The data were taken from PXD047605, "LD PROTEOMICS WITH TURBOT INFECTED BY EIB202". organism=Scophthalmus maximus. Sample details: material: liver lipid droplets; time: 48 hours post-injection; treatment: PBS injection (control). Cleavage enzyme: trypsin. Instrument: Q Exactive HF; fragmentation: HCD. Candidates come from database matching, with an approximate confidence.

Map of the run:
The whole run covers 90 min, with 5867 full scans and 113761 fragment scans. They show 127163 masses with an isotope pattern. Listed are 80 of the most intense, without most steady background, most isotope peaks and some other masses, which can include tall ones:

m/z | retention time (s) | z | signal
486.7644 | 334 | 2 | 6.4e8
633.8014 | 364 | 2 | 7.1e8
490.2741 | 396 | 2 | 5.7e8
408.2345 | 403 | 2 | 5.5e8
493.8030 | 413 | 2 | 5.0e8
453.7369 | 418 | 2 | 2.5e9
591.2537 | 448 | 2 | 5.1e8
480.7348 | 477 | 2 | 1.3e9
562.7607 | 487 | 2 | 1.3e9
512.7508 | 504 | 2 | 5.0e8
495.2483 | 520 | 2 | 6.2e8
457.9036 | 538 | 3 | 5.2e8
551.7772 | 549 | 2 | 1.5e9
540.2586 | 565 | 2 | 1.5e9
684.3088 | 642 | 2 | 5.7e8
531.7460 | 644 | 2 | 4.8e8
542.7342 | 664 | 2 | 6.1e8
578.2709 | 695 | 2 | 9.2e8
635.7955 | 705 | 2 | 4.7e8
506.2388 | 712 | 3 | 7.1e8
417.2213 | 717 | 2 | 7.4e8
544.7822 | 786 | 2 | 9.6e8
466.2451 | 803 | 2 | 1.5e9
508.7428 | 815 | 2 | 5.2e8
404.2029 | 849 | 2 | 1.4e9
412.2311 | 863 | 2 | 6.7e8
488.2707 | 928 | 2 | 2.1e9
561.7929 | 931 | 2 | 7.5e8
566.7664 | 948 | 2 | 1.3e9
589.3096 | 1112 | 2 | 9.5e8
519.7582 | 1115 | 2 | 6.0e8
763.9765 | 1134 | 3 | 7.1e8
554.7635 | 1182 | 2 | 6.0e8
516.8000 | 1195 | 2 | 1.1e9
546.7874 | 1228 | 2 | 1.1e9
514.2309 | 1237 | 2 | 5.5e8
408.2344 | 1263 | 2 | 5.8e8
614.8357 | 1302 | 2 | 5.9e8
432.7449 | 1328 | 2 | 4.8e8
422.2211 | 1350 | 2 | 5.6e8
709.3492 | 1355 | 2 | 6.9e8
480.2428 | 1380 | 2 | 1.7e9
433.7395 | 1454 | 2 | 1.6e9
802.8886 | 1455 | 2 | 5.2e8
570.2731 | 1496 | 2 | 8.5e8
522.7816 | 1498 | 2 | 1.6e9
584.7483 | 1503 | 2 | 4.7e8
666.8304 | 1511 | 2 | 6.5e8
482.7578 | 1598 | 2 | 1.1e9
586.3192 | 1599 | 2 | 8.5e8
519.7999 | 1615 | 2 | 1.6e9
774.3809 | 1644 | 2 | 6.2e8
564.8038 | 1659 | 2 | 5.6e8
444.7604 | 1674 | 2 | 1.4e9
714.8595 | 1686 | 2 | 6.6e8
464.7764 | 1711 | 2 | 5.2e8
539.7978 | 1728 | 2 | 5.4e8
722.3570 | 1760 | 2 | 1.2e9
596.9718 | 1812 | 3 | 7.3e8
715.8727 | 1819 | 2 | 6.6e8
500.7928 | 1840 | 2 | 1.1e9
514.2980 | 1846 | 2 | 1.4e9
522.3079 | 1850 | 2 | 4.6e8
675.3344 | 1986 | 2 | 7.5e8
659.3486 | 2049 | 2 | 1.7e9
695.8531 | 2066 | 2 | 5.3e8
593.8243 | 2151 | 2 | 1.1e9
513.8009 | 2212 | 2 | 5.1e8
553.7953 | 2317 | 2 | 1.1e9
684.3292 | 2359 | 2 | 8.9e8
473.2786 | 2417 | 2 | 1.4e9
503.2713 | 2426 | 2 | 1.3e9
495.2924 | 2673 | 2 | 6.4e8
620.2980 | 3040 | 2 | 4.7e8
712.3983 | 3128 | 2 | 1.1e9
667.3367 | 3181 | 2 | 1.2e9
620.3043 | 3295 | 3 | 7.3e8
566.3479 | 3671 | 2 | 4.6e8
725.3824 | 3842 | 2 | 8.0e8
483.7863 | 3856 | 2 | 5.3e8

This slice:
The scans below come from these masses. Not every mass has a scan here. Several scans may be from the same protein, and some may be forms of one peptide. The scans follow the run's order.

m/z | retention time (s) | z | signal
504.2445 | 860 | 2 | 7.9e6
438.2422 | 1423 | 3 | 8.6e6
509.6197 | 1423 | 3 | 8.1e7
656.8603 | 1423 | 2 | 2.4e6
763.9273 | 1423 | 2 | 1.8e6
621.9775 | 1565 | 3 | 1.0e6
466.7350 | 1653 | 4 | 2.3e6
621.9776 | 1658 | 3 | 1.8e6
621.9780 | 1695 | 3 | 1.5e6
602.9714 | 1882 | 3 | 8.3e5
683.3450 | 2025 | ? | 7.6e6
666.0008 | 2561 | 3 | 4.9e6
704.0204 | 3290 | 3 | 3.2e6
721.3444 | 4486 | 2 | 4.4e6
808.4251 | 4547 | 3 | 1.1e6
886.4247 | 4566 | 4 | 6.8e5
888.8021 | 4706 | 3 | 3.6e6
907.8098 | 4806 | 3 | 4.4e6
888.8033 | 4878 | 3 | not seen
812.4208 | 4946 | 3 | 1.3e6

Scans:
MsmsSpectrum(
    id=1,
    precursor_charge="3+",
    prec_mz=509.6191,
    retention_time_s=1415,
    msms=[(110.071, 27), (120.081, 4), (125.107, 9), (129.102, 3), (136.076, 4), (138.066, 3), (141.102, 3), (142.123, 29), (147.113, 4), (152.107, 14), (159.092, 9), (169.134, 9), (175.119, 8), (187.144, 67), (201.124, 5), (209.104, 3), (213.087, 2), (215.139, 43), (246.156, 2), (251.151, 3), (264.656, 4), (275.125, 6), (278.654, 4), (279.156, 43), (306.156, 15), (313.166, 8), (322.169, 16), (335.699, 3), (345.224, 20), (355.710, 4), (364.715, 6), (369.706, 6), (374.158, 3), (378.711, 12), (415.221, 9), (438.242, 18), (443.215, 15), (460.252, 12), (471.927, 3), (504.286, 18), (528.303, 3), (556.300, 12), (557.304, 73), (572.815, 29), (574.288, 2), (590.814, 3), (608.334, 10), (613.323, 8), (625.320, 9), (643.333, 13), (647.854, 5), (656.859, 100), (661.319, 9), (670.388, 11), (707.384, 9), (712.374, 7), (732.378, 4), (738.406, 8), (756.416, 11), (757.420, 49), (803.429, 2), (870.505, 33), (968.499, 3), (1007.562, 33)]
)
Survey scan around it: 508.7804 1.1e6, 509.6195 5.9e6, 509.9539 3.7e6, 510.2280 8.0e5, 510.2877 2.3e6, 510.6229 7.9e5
Interpreted peaks: 175.119 [y1], 246.156 [y2], 345.224 [y3], 460.252 [y4], 557.304 [y5], 279.156 [y5^2+], 670.388 [y6], 335.699 [y6^2+], 757.420 [y7], 870.505 [y8], 1007.562 [y9], 504.286 [y9^2+], 572.815 [y10^2+], 608.334 [y11^2+], 656.859 [y12^2+], 438.242 [y12^3+], 707.384 [y13^2+], 471.927 [y13^3+], 215.139 [b2], 647.854 [y12-H2O^2+], 187.144 [a2], 201.124 [LS internal], 209.104 [AH internal], 213.087 [PD internal], 251.151 [HL internal], 275.125 [HH internal], 306.156 [PAH internal], 443.215 [PAHH internal], 556.300 [PAHHL internal], 643.333 [PAHHLS internal], 110.071 [imm H]
Candidates, best first:
* LTPAHHLSLPDVAR [99%]
From: Dolichyl-diphosphooligosaccharide--protein glycosyltransferase subunit 2 (F2P81_013115, A0A6A4SPZ3)

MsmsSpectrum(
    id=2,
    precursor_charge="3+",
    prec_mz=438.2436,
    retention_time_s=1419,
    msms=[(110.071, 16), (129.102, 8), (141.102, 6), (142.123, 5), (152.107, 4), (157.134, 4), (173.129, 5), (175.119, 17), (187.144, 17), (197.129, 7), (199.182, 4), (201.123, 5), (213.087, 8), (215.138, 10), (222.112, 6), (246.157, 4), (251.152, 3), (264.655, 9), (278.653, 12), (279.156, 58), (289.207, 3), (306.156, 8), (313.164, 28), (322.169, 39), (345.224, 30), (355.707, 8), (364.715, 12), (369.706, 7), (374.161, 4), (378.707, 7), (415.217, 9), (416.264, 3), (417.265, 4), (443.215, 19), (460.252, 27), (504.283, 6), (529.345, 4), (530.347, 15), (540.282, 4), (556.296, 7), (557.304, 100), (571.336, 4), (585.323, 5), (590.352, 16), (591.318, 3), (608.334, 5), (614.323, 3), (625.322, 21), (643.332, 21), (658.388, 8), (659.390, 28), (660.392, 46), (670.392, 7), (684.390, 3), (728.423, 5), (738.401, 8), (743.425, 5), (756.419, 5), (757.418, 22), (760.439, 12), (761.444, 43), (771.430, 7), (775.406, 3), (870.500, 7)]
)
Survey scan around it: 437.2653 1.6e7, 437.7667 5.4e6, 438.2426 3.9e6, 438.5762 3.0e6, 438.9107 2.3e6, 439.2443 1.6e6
Relative to scan 1, the neutral mass is about 214.13 Da lighter. The two peak together, so the shorter may have broken off the longer in the ion source. Recurring here: that scan's y4, y5, y5^2+, y6, y7, y8, y9^2+ and y11^2+.
Interpreted peaks: 175.119 [y1], 246.157 [y2], 345.224 [y3], 460.252 [y4], 557.304 [y5], 279.156 [y5^2+], 670.392 [y6], 757.418 [y7], 870.500 [y8], 504.283 [y9^2+], 608.334 [y11^2+], 306.156 [b3], 443.215 [b4], 222.112 [b4^2+], 556.296 [b5], 278.653 [b5^2+], 643.332 [b6], 322.169 [b6^2+], 756.419 [b7], 378.707 [b7^2+], 540.282 [y5-NH3], 625.322 [b6-H2O], 313.164 [b6-H2O^2+], 738.401 [b7-H2O], 369.706 [b7-H2O^2+], 141.102 [a2], 415.217 [a4], 728.423 [a7], 173.129 [LS-CO internal], 201.123 [LS internal], 213.087 [PD internal], 251.152 [HL internal], 110.071 [imm H]
Candidates, best first:
* PAHHLSLPDVAR [99%]
From: Dolichyl-diphosphooligosaccharide--protein glycosyltransferase subunit 2 (F2P81_013115, A0A6A4SPZ3)

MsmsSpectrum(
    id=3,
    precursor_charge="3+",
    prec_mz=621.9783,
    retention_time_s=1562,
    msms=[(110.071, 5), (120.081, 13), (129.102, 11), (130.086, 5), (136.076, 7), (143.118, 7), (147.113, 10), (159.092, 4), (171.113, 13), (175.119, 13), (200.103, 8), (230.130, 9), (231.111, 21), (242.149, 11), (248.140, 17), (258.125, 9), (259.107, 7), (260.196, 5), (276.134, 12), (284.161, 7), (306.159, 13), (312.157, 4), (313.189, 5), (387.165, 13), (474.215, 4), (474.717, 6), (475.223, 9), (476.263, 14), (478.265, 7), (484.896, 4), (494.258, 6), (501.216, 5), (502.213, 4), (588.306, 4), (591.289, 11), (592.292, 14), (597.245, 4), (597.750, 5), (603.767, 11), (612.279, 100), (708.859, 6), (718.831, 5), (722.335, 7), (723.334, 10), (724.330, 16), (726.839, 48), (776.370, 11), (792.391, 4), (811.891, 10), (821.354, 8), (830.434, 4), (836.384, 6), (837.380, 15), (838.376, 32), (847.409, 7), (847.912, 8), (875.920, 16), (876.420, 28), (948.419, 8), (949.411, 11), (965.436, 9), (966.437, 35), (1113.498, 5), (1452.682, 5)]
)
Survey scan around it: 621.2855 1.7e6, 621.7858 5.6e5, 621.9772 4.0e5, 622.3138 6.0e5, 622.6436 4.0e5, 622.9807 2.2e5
Interpreted peaks: 147.113 [y1], 260.196 [y2], 726.839 [y11^2+], 776.370 [y12^2+], 811.891 [y13^2+], 847.409 [y14^2+], 875.920 [y15^2+], 171.113 [b2], 242.149 [b3], 313.189 [b4], 876.420 [b9], 129.102 [y1-H2O], 130.086 [y1-NH3], 612.279 [y9-NH3^2+], 143.118 [a2], 200.103 [GAA internal], 312.157 [VPD internal], 110.071 [imm H], 120.081 [imm F], 847.912 [y14^2+ 13C]
Candidates, best first:
* LGAAVPDHDH(cam)VC(cam)QFLK [55%]
* LGAAVPD(cam)HDHVC(cam)QFLK [10%]
* LGAAVPDH(cam)DHVC(cam)QFLK [5%]
* something else [30%]
From: Dolichyl-diphosphooligosaccharide--protein glycosyltransferase subunit 2 (F2P81_013115, A0A6A4SPZ3), if the peptide is right

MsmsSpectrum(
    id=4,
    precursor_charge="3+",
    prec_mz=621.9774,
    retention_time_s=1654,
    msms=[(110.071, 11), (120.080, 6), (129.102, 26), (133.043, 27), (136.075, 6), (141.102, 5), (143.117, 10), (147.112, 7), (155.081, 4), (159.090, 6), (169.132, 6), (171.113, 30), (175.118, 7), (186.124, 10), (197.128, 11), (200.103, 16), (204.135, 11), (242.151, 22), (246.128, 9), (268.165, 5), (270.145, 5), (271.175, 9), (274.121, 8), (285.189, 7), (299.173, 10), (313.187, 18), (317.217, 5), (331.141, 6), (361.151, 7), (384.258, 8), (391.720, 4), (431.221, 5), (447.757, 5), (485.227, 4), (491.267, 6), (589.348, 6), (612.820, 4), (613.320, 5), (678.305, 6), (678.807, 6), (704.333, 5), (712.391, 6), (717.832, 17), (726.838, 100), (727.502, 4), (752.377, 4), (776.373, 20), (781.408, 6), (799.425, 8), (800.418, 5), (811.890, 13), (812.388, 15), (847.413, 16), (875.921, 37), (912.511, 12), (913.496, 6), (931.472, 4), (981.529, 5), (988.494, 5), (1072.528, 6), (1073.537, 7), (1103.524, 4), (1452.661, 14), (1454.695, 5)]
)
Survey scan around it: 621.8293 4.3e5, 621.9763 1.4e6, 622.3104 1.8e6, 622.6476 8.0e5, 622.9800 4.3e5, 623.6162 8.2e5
Interpreted peaks: 204.135 [y1], 317.217 [y2], 752.377 [y5], 988.494 [y7], 1103.524 [y8], 678.305 [y10^2+], 1452.661 [y11], 726.838 [y11^2+], 776.373 [y12^2+], 811.890 [y13^2+], 847.413 [y14^2+], 875.921 [y15^2+], 171.113 [b2], 242.151 [b3], 313.187 [b4], 186.124 [y1-H2O], 717.832 [y11-H2O^2+], 143.117 [a2], 285.189 [a4], 169.132 [VP-CO internal], 197.128 [VP internal], 200.103 [GAA internal], 268.165 [AVP internal], 299.173 [GAAV internal], 110.071 [imm H], 120.080 [imm F], 133.043 [imm C(cam)], 678.807 [y10^2+ 13C], 812.388 [y13^2+ 13C]
Candidates, best first:
* LGAAVPDHDHVC(cam)QFLK(cam) [20%]
* LGAAVPDHDH(cam)VC(cam)QFLK [10%]
* something else [70%]
From: Dolichyl-diphosphooligosaccharide--protein glycosyltransferase subunit 2 (F2P81_013115, A0A6A4SPZ3), if the peptide is right

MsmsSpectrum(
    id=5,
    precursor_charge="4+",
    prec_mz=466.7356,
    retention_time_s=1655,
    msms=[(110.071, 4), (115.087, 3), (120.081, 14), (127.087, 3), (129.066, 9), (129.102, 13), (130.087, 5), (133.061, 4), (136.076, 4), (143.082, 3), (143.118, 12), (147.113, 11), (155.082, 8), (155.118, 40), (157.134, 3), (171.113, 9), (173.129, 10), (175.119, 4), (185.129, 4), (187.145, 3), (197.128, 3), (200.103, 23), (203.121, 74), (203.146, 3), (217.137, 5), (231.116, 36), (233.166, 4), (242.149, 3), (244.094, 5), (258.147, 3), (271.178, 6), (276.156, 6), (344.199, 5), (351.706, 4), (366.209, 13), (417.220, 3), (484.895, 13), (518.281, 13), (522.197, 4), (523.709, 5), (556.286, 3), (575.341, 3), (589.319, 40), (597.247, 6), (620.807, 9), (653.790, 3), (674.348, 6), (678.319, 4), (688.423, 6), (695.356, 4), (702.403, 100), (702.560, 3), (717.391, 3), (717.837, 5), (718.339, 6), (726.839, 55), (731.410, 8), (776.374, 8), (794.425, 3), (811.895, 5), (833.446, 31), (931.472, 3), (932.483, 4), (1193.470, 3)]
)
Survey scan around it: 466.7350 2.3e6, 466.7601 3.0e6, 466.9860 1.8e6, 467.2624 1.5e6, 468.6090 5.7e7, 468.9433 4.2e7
Interpreted peaks: 147.113 [y1], 695.356 [y5], 794.425 [y6], 931.472 [y7], 620.807 [y9^2+], 678.319 [y10^2+], 726.839 [y11^2+], 484.895 [y11^3+], 776.374 [y12^2+], 811.895 [y13^2+], 171.113 [b2], 242.149 [b3], 129.102 [y1-H2O], 130.087 [y1-NH3], 717.837 [y11-H2O^2+], 143.118 [a2], 200.103 [GAA internal], 522.197 [PDH(cam)D internal], 110.071 [imm H], 120.081 [imm F], 718.339 [y11-H2O^2+ 13C], 932.483 [y7 13C]
Candidates, best first:
* LGAAVPDH(cam)DHVC(cam)QFLK [45%]
* LGAAVPDHDH(cam)VC(cam)QFLK [20%]
* LGAAVPDHD(cam)HVC(cam)QFLK [5%]
* something else [30%]
From: Dolichyl-diphosphooligosaccharide--protein glycosyltransferase subunit 2 (F2P81_013115, A0A6A4SPZ3), if the peptide is right

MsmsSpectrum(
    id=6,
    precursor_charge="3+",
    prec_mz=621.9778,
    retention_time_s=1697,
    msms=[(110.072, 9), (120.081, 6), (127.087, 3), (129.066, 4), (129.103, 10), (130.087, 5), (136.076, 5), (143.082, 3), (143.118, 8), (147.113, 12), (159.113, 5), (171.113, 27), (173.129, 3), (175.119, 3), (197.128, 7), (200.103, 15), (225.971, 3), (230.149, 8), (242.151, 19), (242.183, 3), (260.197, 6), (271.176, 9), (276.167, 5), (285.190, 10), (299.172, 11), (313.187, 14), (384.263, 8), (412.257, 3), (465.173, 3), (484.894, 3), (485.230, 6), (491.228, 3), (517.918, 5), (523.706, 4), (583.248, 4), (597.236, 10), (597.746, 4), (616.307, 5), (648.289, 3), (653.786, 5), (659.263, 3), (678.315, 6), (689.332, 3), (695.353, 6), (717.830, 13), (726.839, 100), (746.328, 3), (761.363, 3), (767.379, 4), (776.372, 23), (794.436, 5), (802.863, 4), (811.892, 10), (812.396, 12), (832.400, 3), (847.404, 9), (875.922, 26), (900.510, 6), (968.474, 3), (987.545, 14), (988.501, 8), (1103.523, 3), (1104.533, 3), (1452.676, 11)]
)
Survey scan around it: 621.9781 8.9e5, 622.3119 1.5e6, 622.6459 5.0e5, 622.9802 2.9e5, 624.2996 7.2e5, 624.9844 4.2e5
Interpreted peaks: 147.113 [y1], 260.197 [y2], 695.353 [y5], 794.436 [y6], 988.501 [y7], 1103.523 [y8], 678.315 [y10^2+], 1452.676 [y11], 726.839 [y11^2+], 776.372 [y12^2+], 811.892 [y13^2+], 847.404 [y14^2+], 875.922 [y15^2+], 171.113 [b2], 242.151 [b3], 313.187 [b4], 412.257 [b5], 802.863 [b14^2+], 129.103 [y1-H2O], 130.087 [y1-NH3], 717.830 [y11-H2O^2+], 767.379 [y12-H2O^2+], 143.118 [a2], 285.190 [a4], 384.263 [a5], 616.307 [prec-NH3^3+], 129.066 [GA internal], 143.082 [AA internal], 197.128 [VP internal], 200.103 [GAA internal], 299.172 [GAAV internal], 465.173 [PDHD internal], 110.072 [imm H], 120.081 [imm F], 812.396 [y13^2+ 13C], 1104.533 [y8 13C]
Candidates, best first:
* LGAAVPDHDH(cam)VC(cam)QFLK [90%]
From: Dolichyl-diphosphooligosaccharide--protein glycosyltransferase subunit 2 (F2P81_013115, A0A6A4SPZ3)

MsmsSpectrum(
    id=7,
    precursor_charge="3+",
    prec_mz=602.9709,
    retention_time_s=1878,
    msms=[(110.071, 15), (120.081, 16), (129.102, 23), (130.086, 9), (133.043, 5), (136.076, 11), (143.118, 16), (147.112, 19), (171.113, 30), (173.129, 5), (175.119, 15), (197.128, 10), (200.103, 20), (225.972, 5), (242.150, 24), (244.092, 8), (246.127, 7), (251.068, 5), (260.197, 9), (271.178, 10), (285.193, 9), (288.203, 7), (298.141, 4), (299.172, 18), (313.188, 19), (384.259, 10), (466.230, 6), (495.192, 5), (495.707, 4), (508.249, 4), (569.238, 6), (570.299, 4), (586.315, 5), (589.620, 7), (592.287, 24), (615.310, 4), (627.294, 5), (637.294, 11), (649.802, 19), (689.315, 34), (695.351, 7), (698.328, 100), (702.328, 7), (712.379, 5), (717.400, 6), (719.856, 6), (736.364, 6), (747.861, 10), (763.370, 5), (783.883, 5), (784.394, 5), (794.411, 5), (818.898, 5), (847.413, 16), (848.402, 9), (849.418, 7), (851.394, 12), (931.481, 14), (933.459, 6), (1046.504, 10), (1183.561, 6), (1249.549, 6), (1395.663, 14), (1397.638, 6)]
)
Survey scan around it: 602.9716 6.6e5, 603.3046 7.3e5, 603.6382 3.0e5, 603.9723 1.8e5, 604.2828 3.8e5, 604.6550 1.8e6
Against scan 6, the neutral mass is about 57.02 Da lighter. Shared peaks include that scan's b2, b3, b4, y1, y2 and y5. Moved by the same mass, divided by the ion's charge: that scan's y7 to 931.481, y8 to 1046.504, y10^2+ to 649.802, y11 to 1395.663, y11^2+ to 698.328.
Interpreted peaks: 147.112 [y1], 260.197 [y2], 695.351 [y5], 794.411 [y6], 931.481 [y7], 1046.504 [y8], 1183.561 [y9], 592.287 [y9^2+], 649.802 [y10^2+], 1395.663 [y11], 698.328 [y11^2+], 747.861 [y12^2+], 818.898 [y14^2+], 847.413 [y15^2+], 171.113 [b2], 242.150 [b3], 313.188 [b4], 129.102 [y1-H2O], 130.086 [y1-NH3], 689.315 [y11-H2O^2+], 143.118 [a2], 285.193 [a4], 197.128 [VP internal], 200.103 [GAA internal], 299.172 [GAAV internal], 110.071 [imm H], 120.081 [imm F], 133.043 [imm C(cam)]
Candidates, best first:
* LGAAVPDHDHVC(cam)QFLK [99%]
From: Dolichyl-diphosphooligosaccharide--protein glycosyltransferase subunit 2 (F2P81_013115, A0A6A4SPZ3)

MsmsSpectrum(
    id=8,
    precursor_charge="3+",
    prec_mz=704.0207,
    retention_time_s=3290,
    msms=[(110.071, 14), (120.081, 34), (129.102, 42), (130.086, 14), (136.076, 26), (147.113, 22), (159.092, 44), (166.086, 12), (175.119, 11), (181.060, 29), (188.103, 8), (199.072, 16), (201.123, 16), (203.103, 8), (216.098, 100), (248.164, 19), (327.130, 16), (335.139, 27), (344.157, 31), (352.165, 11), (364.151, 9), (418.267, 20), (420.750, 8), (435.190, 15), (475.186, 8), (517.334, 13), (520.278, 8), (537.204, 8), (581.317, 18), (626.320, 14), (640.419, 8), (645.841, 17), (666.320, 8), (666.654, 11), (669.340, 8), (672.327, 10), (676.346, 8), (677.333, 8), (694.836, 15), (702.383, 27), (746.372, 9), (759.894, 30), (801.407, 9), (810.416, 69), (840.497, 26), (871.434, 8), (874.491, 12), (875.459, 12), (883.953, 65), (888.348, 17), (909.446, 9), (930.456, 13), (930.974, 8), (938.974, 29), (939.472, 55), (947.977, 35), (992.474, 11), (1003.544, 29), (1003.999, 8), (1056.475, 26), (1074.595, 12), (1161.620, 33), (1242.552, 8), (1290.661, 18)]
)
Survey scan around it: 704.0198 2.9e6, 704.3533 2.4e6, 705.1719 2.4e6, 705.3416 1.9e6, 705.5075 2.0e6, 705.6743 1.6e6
Interpreted peaks: 147.113 [y1], 248.164 [y2], 418.267 [y4], 517.334 [y5], 840.497 [y8], 420.750 [y8^2+], 1074.595 [y10], 1161.620 [y11], 581.317 [y11^2+], 1290.661 [y12], 645.841 [y12^2+], 702.383 [y13^2+], 759.894 [y14^2+], 810.416 [y15^2+], 883.953 [y16^2+], 947.977 [y17^2+], 216.098 [b2], 344.157 [b3], 129.102 [y1-H2O], 130.086 [y1-NH3], 201.123 [y4-NH3^2+], 801.407 [y15-H2O^2+], 938.974 [y17-H2O^2+], 939.472 [y17-NH3^2+], 199.072 [b2-NH3], 327.130 [b3-NH3], 188.103 [a2], 364.151 [FTD internal], 110.071 [imm H], 120.081 [imm F], 136.076 [imm Y]
Candidates, best first:
* SQQFTDLESAYHSVVGLTK [99%]
From: Dolichyl-diphosphooligosaccharide--protein glycosyltransferase subunit 2 (F2P81_013115, A0A6A4SPZ3)

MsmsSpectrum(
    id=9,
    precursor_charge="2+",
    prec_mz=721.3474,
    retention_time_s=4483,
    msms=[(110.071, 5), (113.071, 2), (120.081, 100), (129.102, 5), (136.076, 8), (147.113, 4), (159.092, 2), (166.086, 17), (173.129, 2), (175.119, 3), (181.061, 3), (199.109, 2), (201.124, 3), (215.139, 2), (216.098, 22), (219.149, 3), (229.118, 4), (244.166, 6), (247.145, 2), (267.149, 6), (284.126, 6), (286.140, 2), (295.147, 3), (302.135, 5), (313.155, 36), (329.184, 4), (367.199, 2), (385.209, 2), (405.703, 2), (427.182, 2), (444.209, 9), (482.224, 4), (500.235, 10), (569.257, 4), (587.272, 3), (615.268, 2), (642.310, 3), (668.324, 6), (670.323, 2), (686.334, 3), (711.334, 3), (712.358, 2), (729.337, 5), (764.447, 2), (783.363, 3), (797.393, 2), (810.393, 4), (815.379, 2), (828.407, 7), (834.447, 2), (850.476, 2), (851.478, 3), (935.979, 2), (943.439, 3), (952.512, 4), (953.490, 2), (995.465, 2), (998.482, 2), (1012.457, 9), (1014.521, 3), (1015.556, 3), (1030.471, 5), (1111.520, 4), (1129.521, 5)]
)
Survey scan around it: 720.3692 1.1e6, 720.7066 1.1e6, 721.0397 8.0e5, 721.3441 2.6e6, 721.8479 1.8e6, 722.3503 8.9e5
Interpreted peaks: 166.086 [y1], 313.155 [y2], 998.482 [y9], 216.098 [b2], 329.184 [b3], 444.209 [b4], 642.310 [b6], 729.337 [b7], 828.407 [b8], 943.439 [b9], 1030.471 [b10], 295.147 [y2-H2O], 427.182 [b4-NH3], 711.334 [b7-H2O], 810.393 [b8-H2O], 1012.457 [b10-H2O], 1111.520 [b11-H2O], 199.109 [PT internal], 201.124 [LD-CO internal], 219.149 [VF-CO internal], 229.118 [LD internal], 247.145 [VF internal], 284.126 [SVD-H2O internal], 286.140 [PTS internal], 302.135 [SVD internal], 385.209 [PTSV internal], 500.235 [PTSVD internal], 120.081 [imm F]
Candidates, best first:
* SQLDPTSVDSVFF [99%]
From: Dolichyl-diphosphooligosaccharide--protein glycosyltransferase subunit 2 (F2P81_013115, A0A6A4SPZ3)

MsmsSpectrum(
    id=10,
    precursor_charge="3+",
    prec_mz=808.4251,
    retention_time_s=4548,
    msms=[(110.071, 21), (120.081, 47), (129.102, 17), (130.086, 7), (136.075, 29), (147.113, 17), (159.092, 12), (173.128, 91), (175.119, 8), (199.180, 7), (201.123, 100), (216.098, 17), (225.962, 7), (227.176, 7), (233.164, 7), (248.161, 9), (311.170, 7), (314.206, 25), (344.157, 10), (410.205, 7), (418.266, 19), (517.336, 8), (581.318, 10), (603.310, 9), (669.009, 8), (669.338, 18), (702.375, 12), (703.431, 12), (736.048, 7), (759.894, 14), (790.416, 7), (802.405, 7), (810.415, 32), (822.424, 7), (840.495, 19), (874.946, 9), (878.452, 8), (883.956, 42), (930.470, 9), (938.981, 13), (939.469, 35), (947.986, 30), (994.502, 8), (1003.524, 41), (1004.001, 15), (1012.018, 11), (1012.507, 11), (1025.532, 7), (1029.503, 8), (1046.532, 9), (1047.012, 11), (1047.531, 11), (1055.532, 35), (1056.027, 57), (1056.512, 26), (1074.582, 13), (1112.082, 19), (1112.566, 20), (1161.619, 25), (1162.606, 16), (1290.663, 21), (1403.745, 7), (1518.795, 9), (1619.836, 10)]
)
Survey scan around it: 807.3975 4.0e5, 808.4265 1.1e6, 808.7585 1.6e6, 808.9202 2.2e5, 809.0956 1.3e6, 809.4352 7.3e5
Compared with scan 8, the neutral mass is about 313.21 Da heavier. The peaks in common include scan 8's y11, y11^2+, y12, y13^2+, y14^2+, y15^2+, y16^2+ and y17^2+.
Interpreted peaks: 147.113 [y1], 248.161 [y2], 418.266 [y4], 517.336 [y5], 703.431 [y7], 840.495 [y8], 1074.582 [y10], 1161.619 [y11], 581.318 [y11^2+], 1290.663 [y12], 1403.745 [y13], 702.375 [y13^2+], 1518.795 [y14], 759.894 [y14^2+], 1619.836 [y15], 810.415 [y15^2+], 883.956 [y16^2+], 947.986 [y17^2+], 1012.018 [y18^2+], 1055.532 [y19^2+], 1112.082 [y20^2+], 201.123 [b2], 314.206 [b3], 129.102 [y1-H2O], 130.086 [y1-NH3], 874.946 [y16-H2O^2+], 938.981 [y17-H2O^2+], 939.469 [y17-NH3^2+], 1046.532 [y19-H2O^2+], 1047.012 [y19-NH3^2+], 994.502 [b18-H2O^2+], 173.128 [a2], 802.405 [prec-H2O^3+], 199.180 [LL-CO internal], 216.098 [SQ internal], 227.176 [LL internal], 344.157 [SQQ internal], 110.071 [imm H], 120.081 [imm F], 136.075 [imm Y], 1056.027 [y19^2+ 13C]
Candidates, best first:
* SLLSQQFTDLESAYHSVVGLTK [99%]
From: Dolichyl-diphosphooligosaccharide--protein glycosyltransferase subunit 2 (F2P81_013115, A0A6A4SPZ3)

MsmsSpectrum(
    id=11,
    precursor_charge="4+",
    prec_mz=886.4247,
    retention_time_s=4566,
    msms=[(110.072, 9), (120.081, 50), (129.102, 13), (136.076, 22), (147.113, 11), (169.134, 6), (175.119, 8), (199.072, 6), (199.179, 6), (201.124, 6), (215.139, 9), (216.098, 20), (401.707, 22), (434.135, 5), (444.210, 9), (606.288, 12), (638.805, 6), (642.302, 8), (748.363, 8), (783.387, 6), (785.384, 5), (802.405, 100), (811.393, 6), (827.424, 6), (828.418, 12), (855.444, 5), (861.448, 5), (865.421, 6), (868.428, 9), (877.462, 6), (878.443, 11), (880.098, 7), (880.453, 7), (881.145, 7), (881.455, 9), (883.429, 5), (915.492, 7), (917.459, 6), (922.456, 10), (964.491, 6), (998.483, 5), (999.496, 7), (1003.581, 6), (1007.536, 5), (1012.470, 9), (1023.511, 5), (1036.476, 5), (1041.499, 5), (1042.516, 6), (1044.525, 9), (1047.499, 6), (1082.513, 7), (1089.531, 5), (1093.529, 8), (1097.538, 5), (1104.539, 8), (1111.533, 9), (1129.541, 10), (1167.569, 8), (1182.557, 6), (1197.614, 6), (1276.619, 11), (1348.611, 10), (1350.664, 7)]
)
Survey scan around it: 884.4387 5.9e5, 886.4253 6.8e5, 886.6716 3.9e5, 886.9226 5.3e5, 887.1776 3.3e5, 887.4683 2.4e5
Compared with scan 9, the neutral mass is about 2100.99 Da heavier. Recurring here: that scan's b2, b4, b6 and b8.
Interpreted peaks: 175.119 [y1], 606.288 [y5], 802.405 [y7], 401.707 [y7^2+], 915.492 [y8], 1044.525 [y9], 1348.611 [y12], 216.098 [b2], 444.210 [b4], 642.302 [b6], 828.418 [b8], 1129.541 [b11], 1276.619 [b12], 785.384 [y7-NH3], 865.421 [y16-H2O^2+], 199.072 [b2-NH3], 811.393 [b8-NH3], 1012.470 [b10-H2O], 1111.533 [b11-H2O], 201.124 [IS internal], 434.135 [SGC(cam)E internal], 120.081 [imm F]
Candidates, best first:
* SQLDPTSVDSVFFAAETSQAISGC(cam)EIPVSNETR [90%]
From: Dolichyl-diphosphooligosaccharide--protein glycosyltransferase subunit 2 (F2P81_013115, A0A6A4SPZ3)

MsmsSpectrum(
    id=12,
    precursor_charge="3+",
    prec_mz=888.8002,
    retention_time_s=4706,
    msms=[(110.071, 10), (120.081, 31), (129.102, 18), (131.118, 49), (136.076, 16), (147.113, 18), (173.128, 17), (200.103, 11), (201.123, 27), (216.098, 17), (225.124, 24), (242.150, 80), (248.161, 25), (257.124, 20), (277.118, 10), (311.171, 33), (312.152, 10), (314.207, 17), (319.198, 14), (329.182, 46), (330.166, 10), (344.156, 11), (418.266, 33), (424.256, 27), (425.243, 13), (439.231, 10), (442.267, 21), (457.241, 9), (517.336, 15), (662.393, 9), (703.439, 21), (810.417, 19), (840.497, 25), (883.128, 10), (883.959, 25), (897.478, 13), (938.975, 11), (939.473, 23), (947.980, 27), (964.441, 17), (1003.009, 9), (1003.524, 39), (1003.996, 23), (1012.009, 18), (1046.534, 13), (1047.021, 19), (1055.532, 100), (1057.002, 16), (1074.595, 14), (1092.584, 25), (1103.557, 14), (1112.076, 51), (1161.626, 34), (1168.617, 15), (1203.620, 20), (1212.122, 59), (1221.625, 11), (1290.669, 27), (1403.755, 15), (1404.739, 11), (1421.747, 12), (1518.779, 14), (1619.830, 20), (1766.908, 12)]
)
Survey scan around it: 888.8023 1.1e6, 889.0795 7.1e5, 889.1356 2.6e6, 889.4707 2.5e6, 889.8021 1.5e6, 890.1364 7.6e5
Relative to scan 10, the neutral mass is about 241.13 Da heavier. Shared peaks include scan 10's y14, y15, y15^2+, y16^2+, y17^2+, y18^2+, y19^2+ and y20^2+.
Interpreted peaks: 147.113 [y1], 248.161 [y2], 418.266 [y4], 517.336 [y5], 703.439 [y7], 840.497 [y8], 1074.595 [y10], 1161.626 [y11], 1290.669 [y12], 1403.755 [y13], 1518.779 [y14], 1619.830 [y15], 810.417 [y15^2+], 1766.908 [y16], 883.959 [y16^2+], 947.980 [y17^2+], 1012.009 [y18^2+], 1055.532 [y19^2+], 1112.076 [y20^2+], 1168.617 [y21^2+], 1212.122 [y22^2+], 242.150 [b2], 329.182 [b3], 442.267 [b4], 129.102 [y1-H2O], 201.123 [y4-NH3^2+], 938.975 [y17-H2O^2+], 939.473 [y17-NH3^2+], 1003.009 [y18-H2O^2+], 1046.534 [y19-H2O^2+], 1047.021 [y19-NH3^2+], 1103.557 [y20-NH3^2+], 1203.620 [y22-NH3^2+], 225.124 [b2-NH3], 311.171 [b3-H2O], 312.152 [b3-NH3], 424.256 [b4-H2O], 425.243 [b4-NH3], 883.128 [prec-NH3^3+], 216.098 [QS internal], 257.124 [QQ internal], 314.207 [SLL internal], 330.166 [TDL internal], 344.156 [SQQ internal], 457.241 [LSQQ internal], 110.071 [imm H], 120.081 [imm F], 136.076 [imm Y]
Candidates, best first:
* LQSLLSQQFTDLESAYHSVVGLTK [99%]
From: Dolichyl-diphosphooligosaccharide--protein glycosyltransferase subunit 2 (F2P81_013115, A0A6A4SPZ3)

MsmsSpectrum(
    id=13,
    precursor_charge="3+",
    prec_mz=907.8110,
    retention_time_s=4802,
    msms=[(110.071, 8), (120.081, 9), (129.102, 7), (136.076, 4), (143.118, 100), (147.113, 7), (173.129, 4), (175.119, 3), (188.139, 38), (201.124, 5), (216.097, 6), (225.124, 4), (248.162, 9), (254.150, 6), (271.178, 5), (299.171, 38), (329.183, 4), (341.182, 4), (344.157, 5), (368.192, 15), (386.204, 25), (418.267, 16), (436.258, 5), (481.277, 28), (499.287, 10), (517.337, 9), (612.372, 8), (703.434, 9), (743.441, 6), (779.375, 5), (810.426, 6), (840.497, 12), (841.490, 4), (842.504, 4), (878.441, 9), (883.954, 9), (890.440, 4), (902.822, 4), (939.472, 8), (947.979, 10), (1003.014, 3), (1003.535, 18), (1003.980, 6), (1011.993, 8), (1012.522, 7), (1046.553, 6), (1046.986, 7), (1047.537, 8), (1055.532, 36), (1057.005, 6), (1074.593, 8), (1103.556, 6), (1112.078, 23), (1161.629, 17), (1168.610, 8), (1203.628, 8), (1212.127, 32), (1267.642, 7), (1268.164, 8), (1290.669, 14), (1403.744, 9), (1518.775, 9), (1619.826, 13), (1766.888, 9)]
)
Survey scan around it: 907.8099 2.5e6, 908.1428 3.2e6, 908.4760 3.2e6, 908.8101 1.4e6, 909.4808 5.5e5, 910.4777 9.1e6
Against scan 12, the neutral mass is about 57.03 Da heavier. The peaks in common include scan 12's y15^2+, y16, y16^2+, y17^2+, y19^2+, y20^2+, y21^2+ and y22^2+. Moved by the same mass: scan 12's b3 to 386.204.
Interpreted peaks: 147.113 [y1], 248.162 [y2], 418.267 [y4], 517.337 [y5], 703.434 [y7], 840.497 [y8], 1074.593 [y10], 1161.629 [y11], 1290.669 [y12], 1403.744 [y13], 1518.775 [y14], 1619.826 [y15], 810.426 [y15^2+], 1766.888 [y16], 883.954 [y16^2+], 947.979 [y17^2+], 1055.532 [y19^2+], 1112.078 [y20^2+], 1168.610 [y21^2+], 1212.127 [y22^2+], 299.171 [b2], 386.204 [b3], 499.287 [b4], 612.372 [b5], 1203.628 [b10], 129.102 [y1-H2O], 201.124 [y4-NH3^2+], 939.472 [y17-NH3^2+], 1003.014 [y18-H2O^2+], 1103.556 [y20-NH3^2+], 1267.642 [y23-NH3^2+], 368.192 [b3-H2O], 481.277 [b4-H2O], 143.118 [a1], 271.178 [a2], 216.097 [QS internal], 329.183 [QSL internal], 344.157 [SQQ internal], 110.071 [imm H], 120.081 [imm F], 136.076 [imm Y]
Candidates, best first:
* (cam)-LQSLLSQQFTDLESAYHSVVGLTK [65%]
* something else [35%]
From: Dolichyl-diphosphooligosaccharide--protein glycosyltransferase subunit 2 (F2P81_013115, A0A6A4SPZ3), if the peptide is right

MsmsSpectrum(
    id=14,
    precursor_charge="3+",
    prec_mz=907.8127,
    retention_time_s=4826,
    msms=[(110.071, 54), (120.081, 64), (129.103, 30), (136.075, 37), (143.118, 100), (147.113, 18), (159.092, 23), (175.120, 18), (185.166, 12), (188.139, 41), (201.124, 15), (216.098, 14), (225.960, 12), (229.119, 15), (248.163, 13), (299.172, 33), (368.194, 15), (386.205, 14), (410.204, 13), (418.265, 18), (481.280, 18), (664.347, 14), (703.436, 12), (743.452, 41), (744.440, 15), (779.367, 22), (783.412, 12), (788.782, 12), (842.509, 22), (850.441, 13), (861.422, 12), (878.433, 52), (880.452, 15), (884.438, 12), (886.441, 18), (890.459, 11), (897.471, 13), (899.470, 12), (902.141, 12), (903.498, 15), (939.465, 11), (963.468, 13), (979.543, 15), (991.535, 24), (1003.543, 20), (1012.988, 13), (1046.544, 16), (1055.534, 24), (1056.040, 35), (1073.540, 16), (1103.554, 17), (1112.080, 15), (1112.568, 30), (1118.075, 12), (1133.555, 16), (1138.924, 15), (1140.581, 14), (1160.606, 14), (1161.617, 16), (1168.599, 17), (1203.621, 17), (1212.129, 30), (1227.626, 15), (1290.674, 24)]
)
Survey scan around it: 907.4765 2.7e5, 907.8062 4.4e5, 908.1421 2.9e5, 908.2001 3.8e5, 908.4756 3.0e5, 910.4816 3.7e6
Compared with scan 12, this peptide measures about 57.04 Da heavier. The peaks in common include that scan's y4, y7, y11, y12, y19^2+, y20^2+, y21^2+ and y22^2+.
Interpreted peaks: 147.113 [y1], 248.163 [y2], 418.265 [y4], 703.436 [y7], 1003.543 [y9], 1161.617 [y11], 1290.674 [y12], 1055.534 [y19^2+], 1112.080 [y20^2+], 1168.599 [y21^2+], 1212.129 [y22^2+], 299.172 [b2], 386.205 [b3], 1203.621 [b10], 129.103 [y1-H2O], 201.124 [y4-NH3^2+], 939.465 [y17-NH3^2+], 1103.554 [y20-NH3^2+], 368.194 [b3-H2O], 481.280 [b4-H2O], 143.118 [a1], 902.141 [prec-NH3^3+], 216.098 [QS internal], 229.119 [DL internal], 110.071 [imm H], 120.081 [imm F], 136.075 [imm Y], 1056.040 [y19^2+ 13C]
Candidates, best first:
* (cam)-LQSLLSQQFTDLESAYHSVVGLTK [60%]
* something else [40%]
From: Dolichyl-diphosphooligosaccharide--protein glycosyltransferase subunit 2 (F2P81_013115, A0A6A4SPZ3), if the peptide is right

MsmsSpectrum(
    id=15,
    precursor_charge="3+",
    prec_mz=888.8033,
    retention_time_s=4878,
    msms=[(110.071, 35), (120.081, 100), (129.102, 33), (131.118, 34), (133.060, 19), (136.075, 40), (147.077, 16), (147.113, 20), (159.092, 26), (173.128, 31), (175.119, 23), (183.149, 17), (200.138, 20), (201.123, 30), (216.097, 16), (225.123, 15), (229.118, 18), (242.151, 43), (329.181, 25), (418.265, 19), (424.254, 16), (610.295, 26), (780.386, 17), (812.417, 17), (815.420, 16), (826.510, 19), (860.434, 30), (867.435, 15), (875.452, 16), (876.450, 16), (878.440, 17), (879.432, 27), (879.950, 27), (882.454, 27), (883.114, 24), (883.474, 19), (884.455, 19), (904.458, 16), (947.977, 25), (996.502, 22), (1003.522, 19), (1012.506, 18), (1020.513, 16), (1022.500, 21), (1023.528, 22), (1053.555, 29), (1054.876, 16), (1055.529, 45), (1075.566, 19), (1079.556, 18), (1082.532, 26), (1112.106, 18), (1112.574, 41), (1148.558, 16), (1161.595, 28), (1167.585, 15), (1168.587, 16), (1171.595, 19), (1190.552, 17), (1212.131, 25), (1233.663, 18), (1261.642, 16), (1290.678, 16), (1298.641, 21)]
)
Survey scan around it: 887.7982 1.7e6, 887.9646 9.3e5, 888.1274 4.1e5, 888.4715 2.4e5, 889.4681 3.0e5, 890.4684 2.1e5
The same precursor as scan 12, but 3 min later. Shared peaks include that scan's b2, b3, y1, y4, y12, y17^2+, y19^2+ and y22^2+.
Interpreted peaks: 147.113 [y1], 418.265 [y4], 1290.678 [y12], 947.977 [y17^2+], 1055.529 [y19^2+], 1168.587 [y21^2+], 1212.131 [y22^2+], 242.151 [b2], 329.181 [b3], 1261.642 [b11], 129.102 [y1-H2O], 201.123 [y4-NH3^2+], 875.452 [y16-NH3^2+], 225.123 [b2-NH3], 424.254 [b4-H2O], 883.114 [prec-NH3^3+], 110.071 [imm H], 120.081 [imm F], 136.075 [imm Y]
Candidates, best first:
* LQSLLSQQFTDLESAYHSVVGLTK [90%]
From: Dolichyl-diphosphooligosaccharide--protein glycosyltransferase subunit 2 (F2P81_013115, A0A6A4SPZ3)

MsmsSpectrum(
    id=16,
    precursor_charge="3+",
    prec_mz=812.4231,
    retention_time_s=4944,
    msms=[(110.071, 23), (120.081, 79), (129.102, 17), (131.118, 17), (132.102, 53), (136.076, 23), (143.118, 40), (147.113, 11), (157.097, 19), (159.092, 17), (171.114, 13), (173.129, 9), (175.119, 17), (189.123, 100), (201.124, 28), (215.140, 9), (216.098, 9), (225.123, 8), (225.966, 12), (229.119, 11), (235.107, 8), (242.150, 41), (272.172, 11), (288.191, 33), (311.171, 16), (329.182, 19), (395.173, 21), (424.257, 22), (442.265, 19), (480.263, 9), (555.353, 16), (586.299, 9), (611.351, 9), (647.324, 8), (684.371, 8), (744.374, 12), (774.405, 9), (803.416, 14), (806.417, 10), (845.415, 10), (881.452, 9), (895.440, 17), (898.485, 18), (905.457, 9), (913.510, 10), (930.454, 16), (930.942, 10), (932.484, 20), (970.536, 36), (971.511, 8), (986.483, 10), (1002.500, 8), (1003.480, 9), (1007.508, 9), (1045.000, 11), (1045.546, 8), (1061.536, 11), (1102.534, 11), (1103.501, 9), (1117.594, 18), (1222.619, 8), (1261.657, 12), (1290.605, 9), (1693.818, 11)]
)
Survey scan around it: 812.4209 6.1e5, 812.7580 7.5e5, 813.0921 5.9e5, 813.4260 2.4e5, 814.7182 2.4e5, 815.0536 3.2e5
Relative to scan 12, this peptide measures about 229.13 Da lighter. Recurring here: that scan's b2, b3 and b4. Moved by the same mass: scan 12's y8 to 611.351 (y6 here), y11 to 932.484 (y9 here), y12 to 1061.536 (y10 here).
Interpreted peaks: 132.102 [y1], 189.123 [y2], 288.191 [y3], 611.351 [y6], 774.405 [y7], 932.484 [y9], 1061.536 [y10], 242.150 [b2], 329.182 [b3], 442.265 [b4], 555.353 [b5], 898.485 [b8], 1261.657 [b11], 171.114 [y2-H2O], 225.123 [b2-NH3], 311.171 [b3-H2O], 424.257 [b4-H2O], 806.417 [prec-H2O^3+], 129.102 [VG-CO internal], 157.097 [VG internal], 173.129 [SL-CO internal], 201.124 [SL internal], 216.098 [QS internal], 229.119 [DL internal], 235.107 [AY internal], 110.071 [imm H], 120.081 [imm F], 136.076 [imm Y]
Candidates, best first:
* LQSLLSQQFTDLESAYHSVVGL [99%]
From: Dolichyl-diphosphooligosaccharide--protein glycosyltransferase subunit 2 (F2P81_013115, A0A6A4SPZ3)

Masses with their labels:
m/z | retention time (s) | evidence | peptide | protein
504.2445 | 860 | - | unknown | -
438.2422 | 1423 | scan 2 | PAHHLSLPDVAR | Dolichyl-diphosphooligosaccharide--protein glycosyltransferase subunit 2 (A0A6A4SPZ3)
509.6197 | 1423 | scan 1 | LTPAHHLSLPDVAR | Dolichyl-diphosphooligosaccharide--protein glycosyltransferase subunit 2 (A0A6A4SPZ3)
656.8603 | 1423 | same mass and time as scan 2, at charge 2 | PAHHLSLPDVAR | Dolichyl-diphosphooligosaccharide--protein glycosyltransferase subunit 2 (A0A6A4SPZ3)
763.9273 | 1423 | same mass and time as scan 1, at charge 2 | LTPAHHLSLPDVAR | Dolichyl-diphosphooligosaccharide--protein glycosyltransferase subunit 2 (A0A6A4SPZ3)
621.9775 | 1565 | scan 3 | LGAAVPDHDH(cam)VC(cam)QFLK (uncertain) | Dolichyl-diphosphooligosaccharide--protein glycosyltransferase subunit 2 (A0A6A4SPZ3), if the peptide is right
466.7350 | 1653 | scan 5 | LGAAVPDH(cam)DHVC(cam)QFLK (only a guess) | Dolichyl-diphosphooligosaccharide--protein glycosyltransferase subunit 2 (A0A6A4SPZ3), if the peptide is right
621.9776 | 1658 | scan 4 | LGAAVPDHDHVC(cam)QFLK(cam) (only a guess) | Dolichyl-diphosphooligosaccharide--protein glycosyltransferase subunit 2 (A0A6A4SPZ3), if the peptide is right
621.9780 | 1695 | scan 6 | LGAAVPDHDH(cam)VC(cam)QFLK | Dolichyl-diphosphooligosaccharide--protein glycosyltransferase subunit 2 (A0A6A4SPZ3)
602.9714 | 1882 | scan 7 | LGAAVPDHDHVC(cam)QFLK | Dolichyl-diphosphooligosaccharide--protein glycosyltransferase subunit 2 (A0A6A4SPZ3)
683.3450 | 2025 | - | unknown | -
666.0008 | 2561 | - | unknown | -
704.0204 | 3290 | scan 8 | SQQFTDLESAYHSVVGLTK | Dolichyl-diphosphooligosaccharide--protein glycosyltransferase subunit 2 (A0A6A4SPZ3)
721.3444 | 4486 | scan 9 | SQLDPTSVDSVFF | Dolichyl-diphosphooligosaccharide--protein glycosyltransferase subunit 2 (A0A6A4SPZ3)
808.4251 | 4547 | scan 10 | SLLSQQFTDLESAYHSVVGLTK | Dolichyl-diphosphooligosaccharide--protein glycosyltransferase subunit 2 (A0A6A4SPZ3)
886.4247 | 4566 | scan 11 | SQLDPTSVDSVFFAAETSQAISGC(cam)EIPVSNETR | Dolichyl-diphosphooligosaccharide--protein glycosyltransferase subunit 2 (A0A6A4SPZ3)
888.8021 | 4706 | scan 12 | LQSLLSQQFTDLESAYHSVVGLTK | Dolichyl-diphosphooligosaccharide--protein glycosyltransferase subunit 2 (A0A6A4SPZ3)
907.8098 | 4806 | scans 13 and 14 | (cam)-LQSLLSQQFTDLESAYHSVVGLTK (uncertain) | Dolichyl-diphosphooligosaccharide--protein glycosyltransferase subunit 2 (A0A6A4SPZ3), if the peptide is right
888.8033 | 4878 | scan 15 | LQSLLSQQFTDLESAYHSVVGLTK | Dolichyl-diphosphooligosaccharide--protein glycosyltransferase subunit 2 (A0A6A4SPZ3)
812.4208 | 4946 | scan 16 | LQSLLSQQFTDLESAYHSVVGL | Dolichyl-diphosphooligosaccharide--protein glycosyltransferase subunit 2 (A0A6A4SPZ3)

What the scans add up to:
- Scans 1, 2, 6, 7, 8, 9, 10, 11, 12, 15 and 16: 9 peptides of Dolichyl-diphosphooligosaccharide--protein glycosyltransferase subunit 2 (F2P81_013115, A0A6A4SPZ3). These scans cover residues 1194-1280 of its 1803 residues. Scans 3, 4, 5, 13 and 14 may belong here too.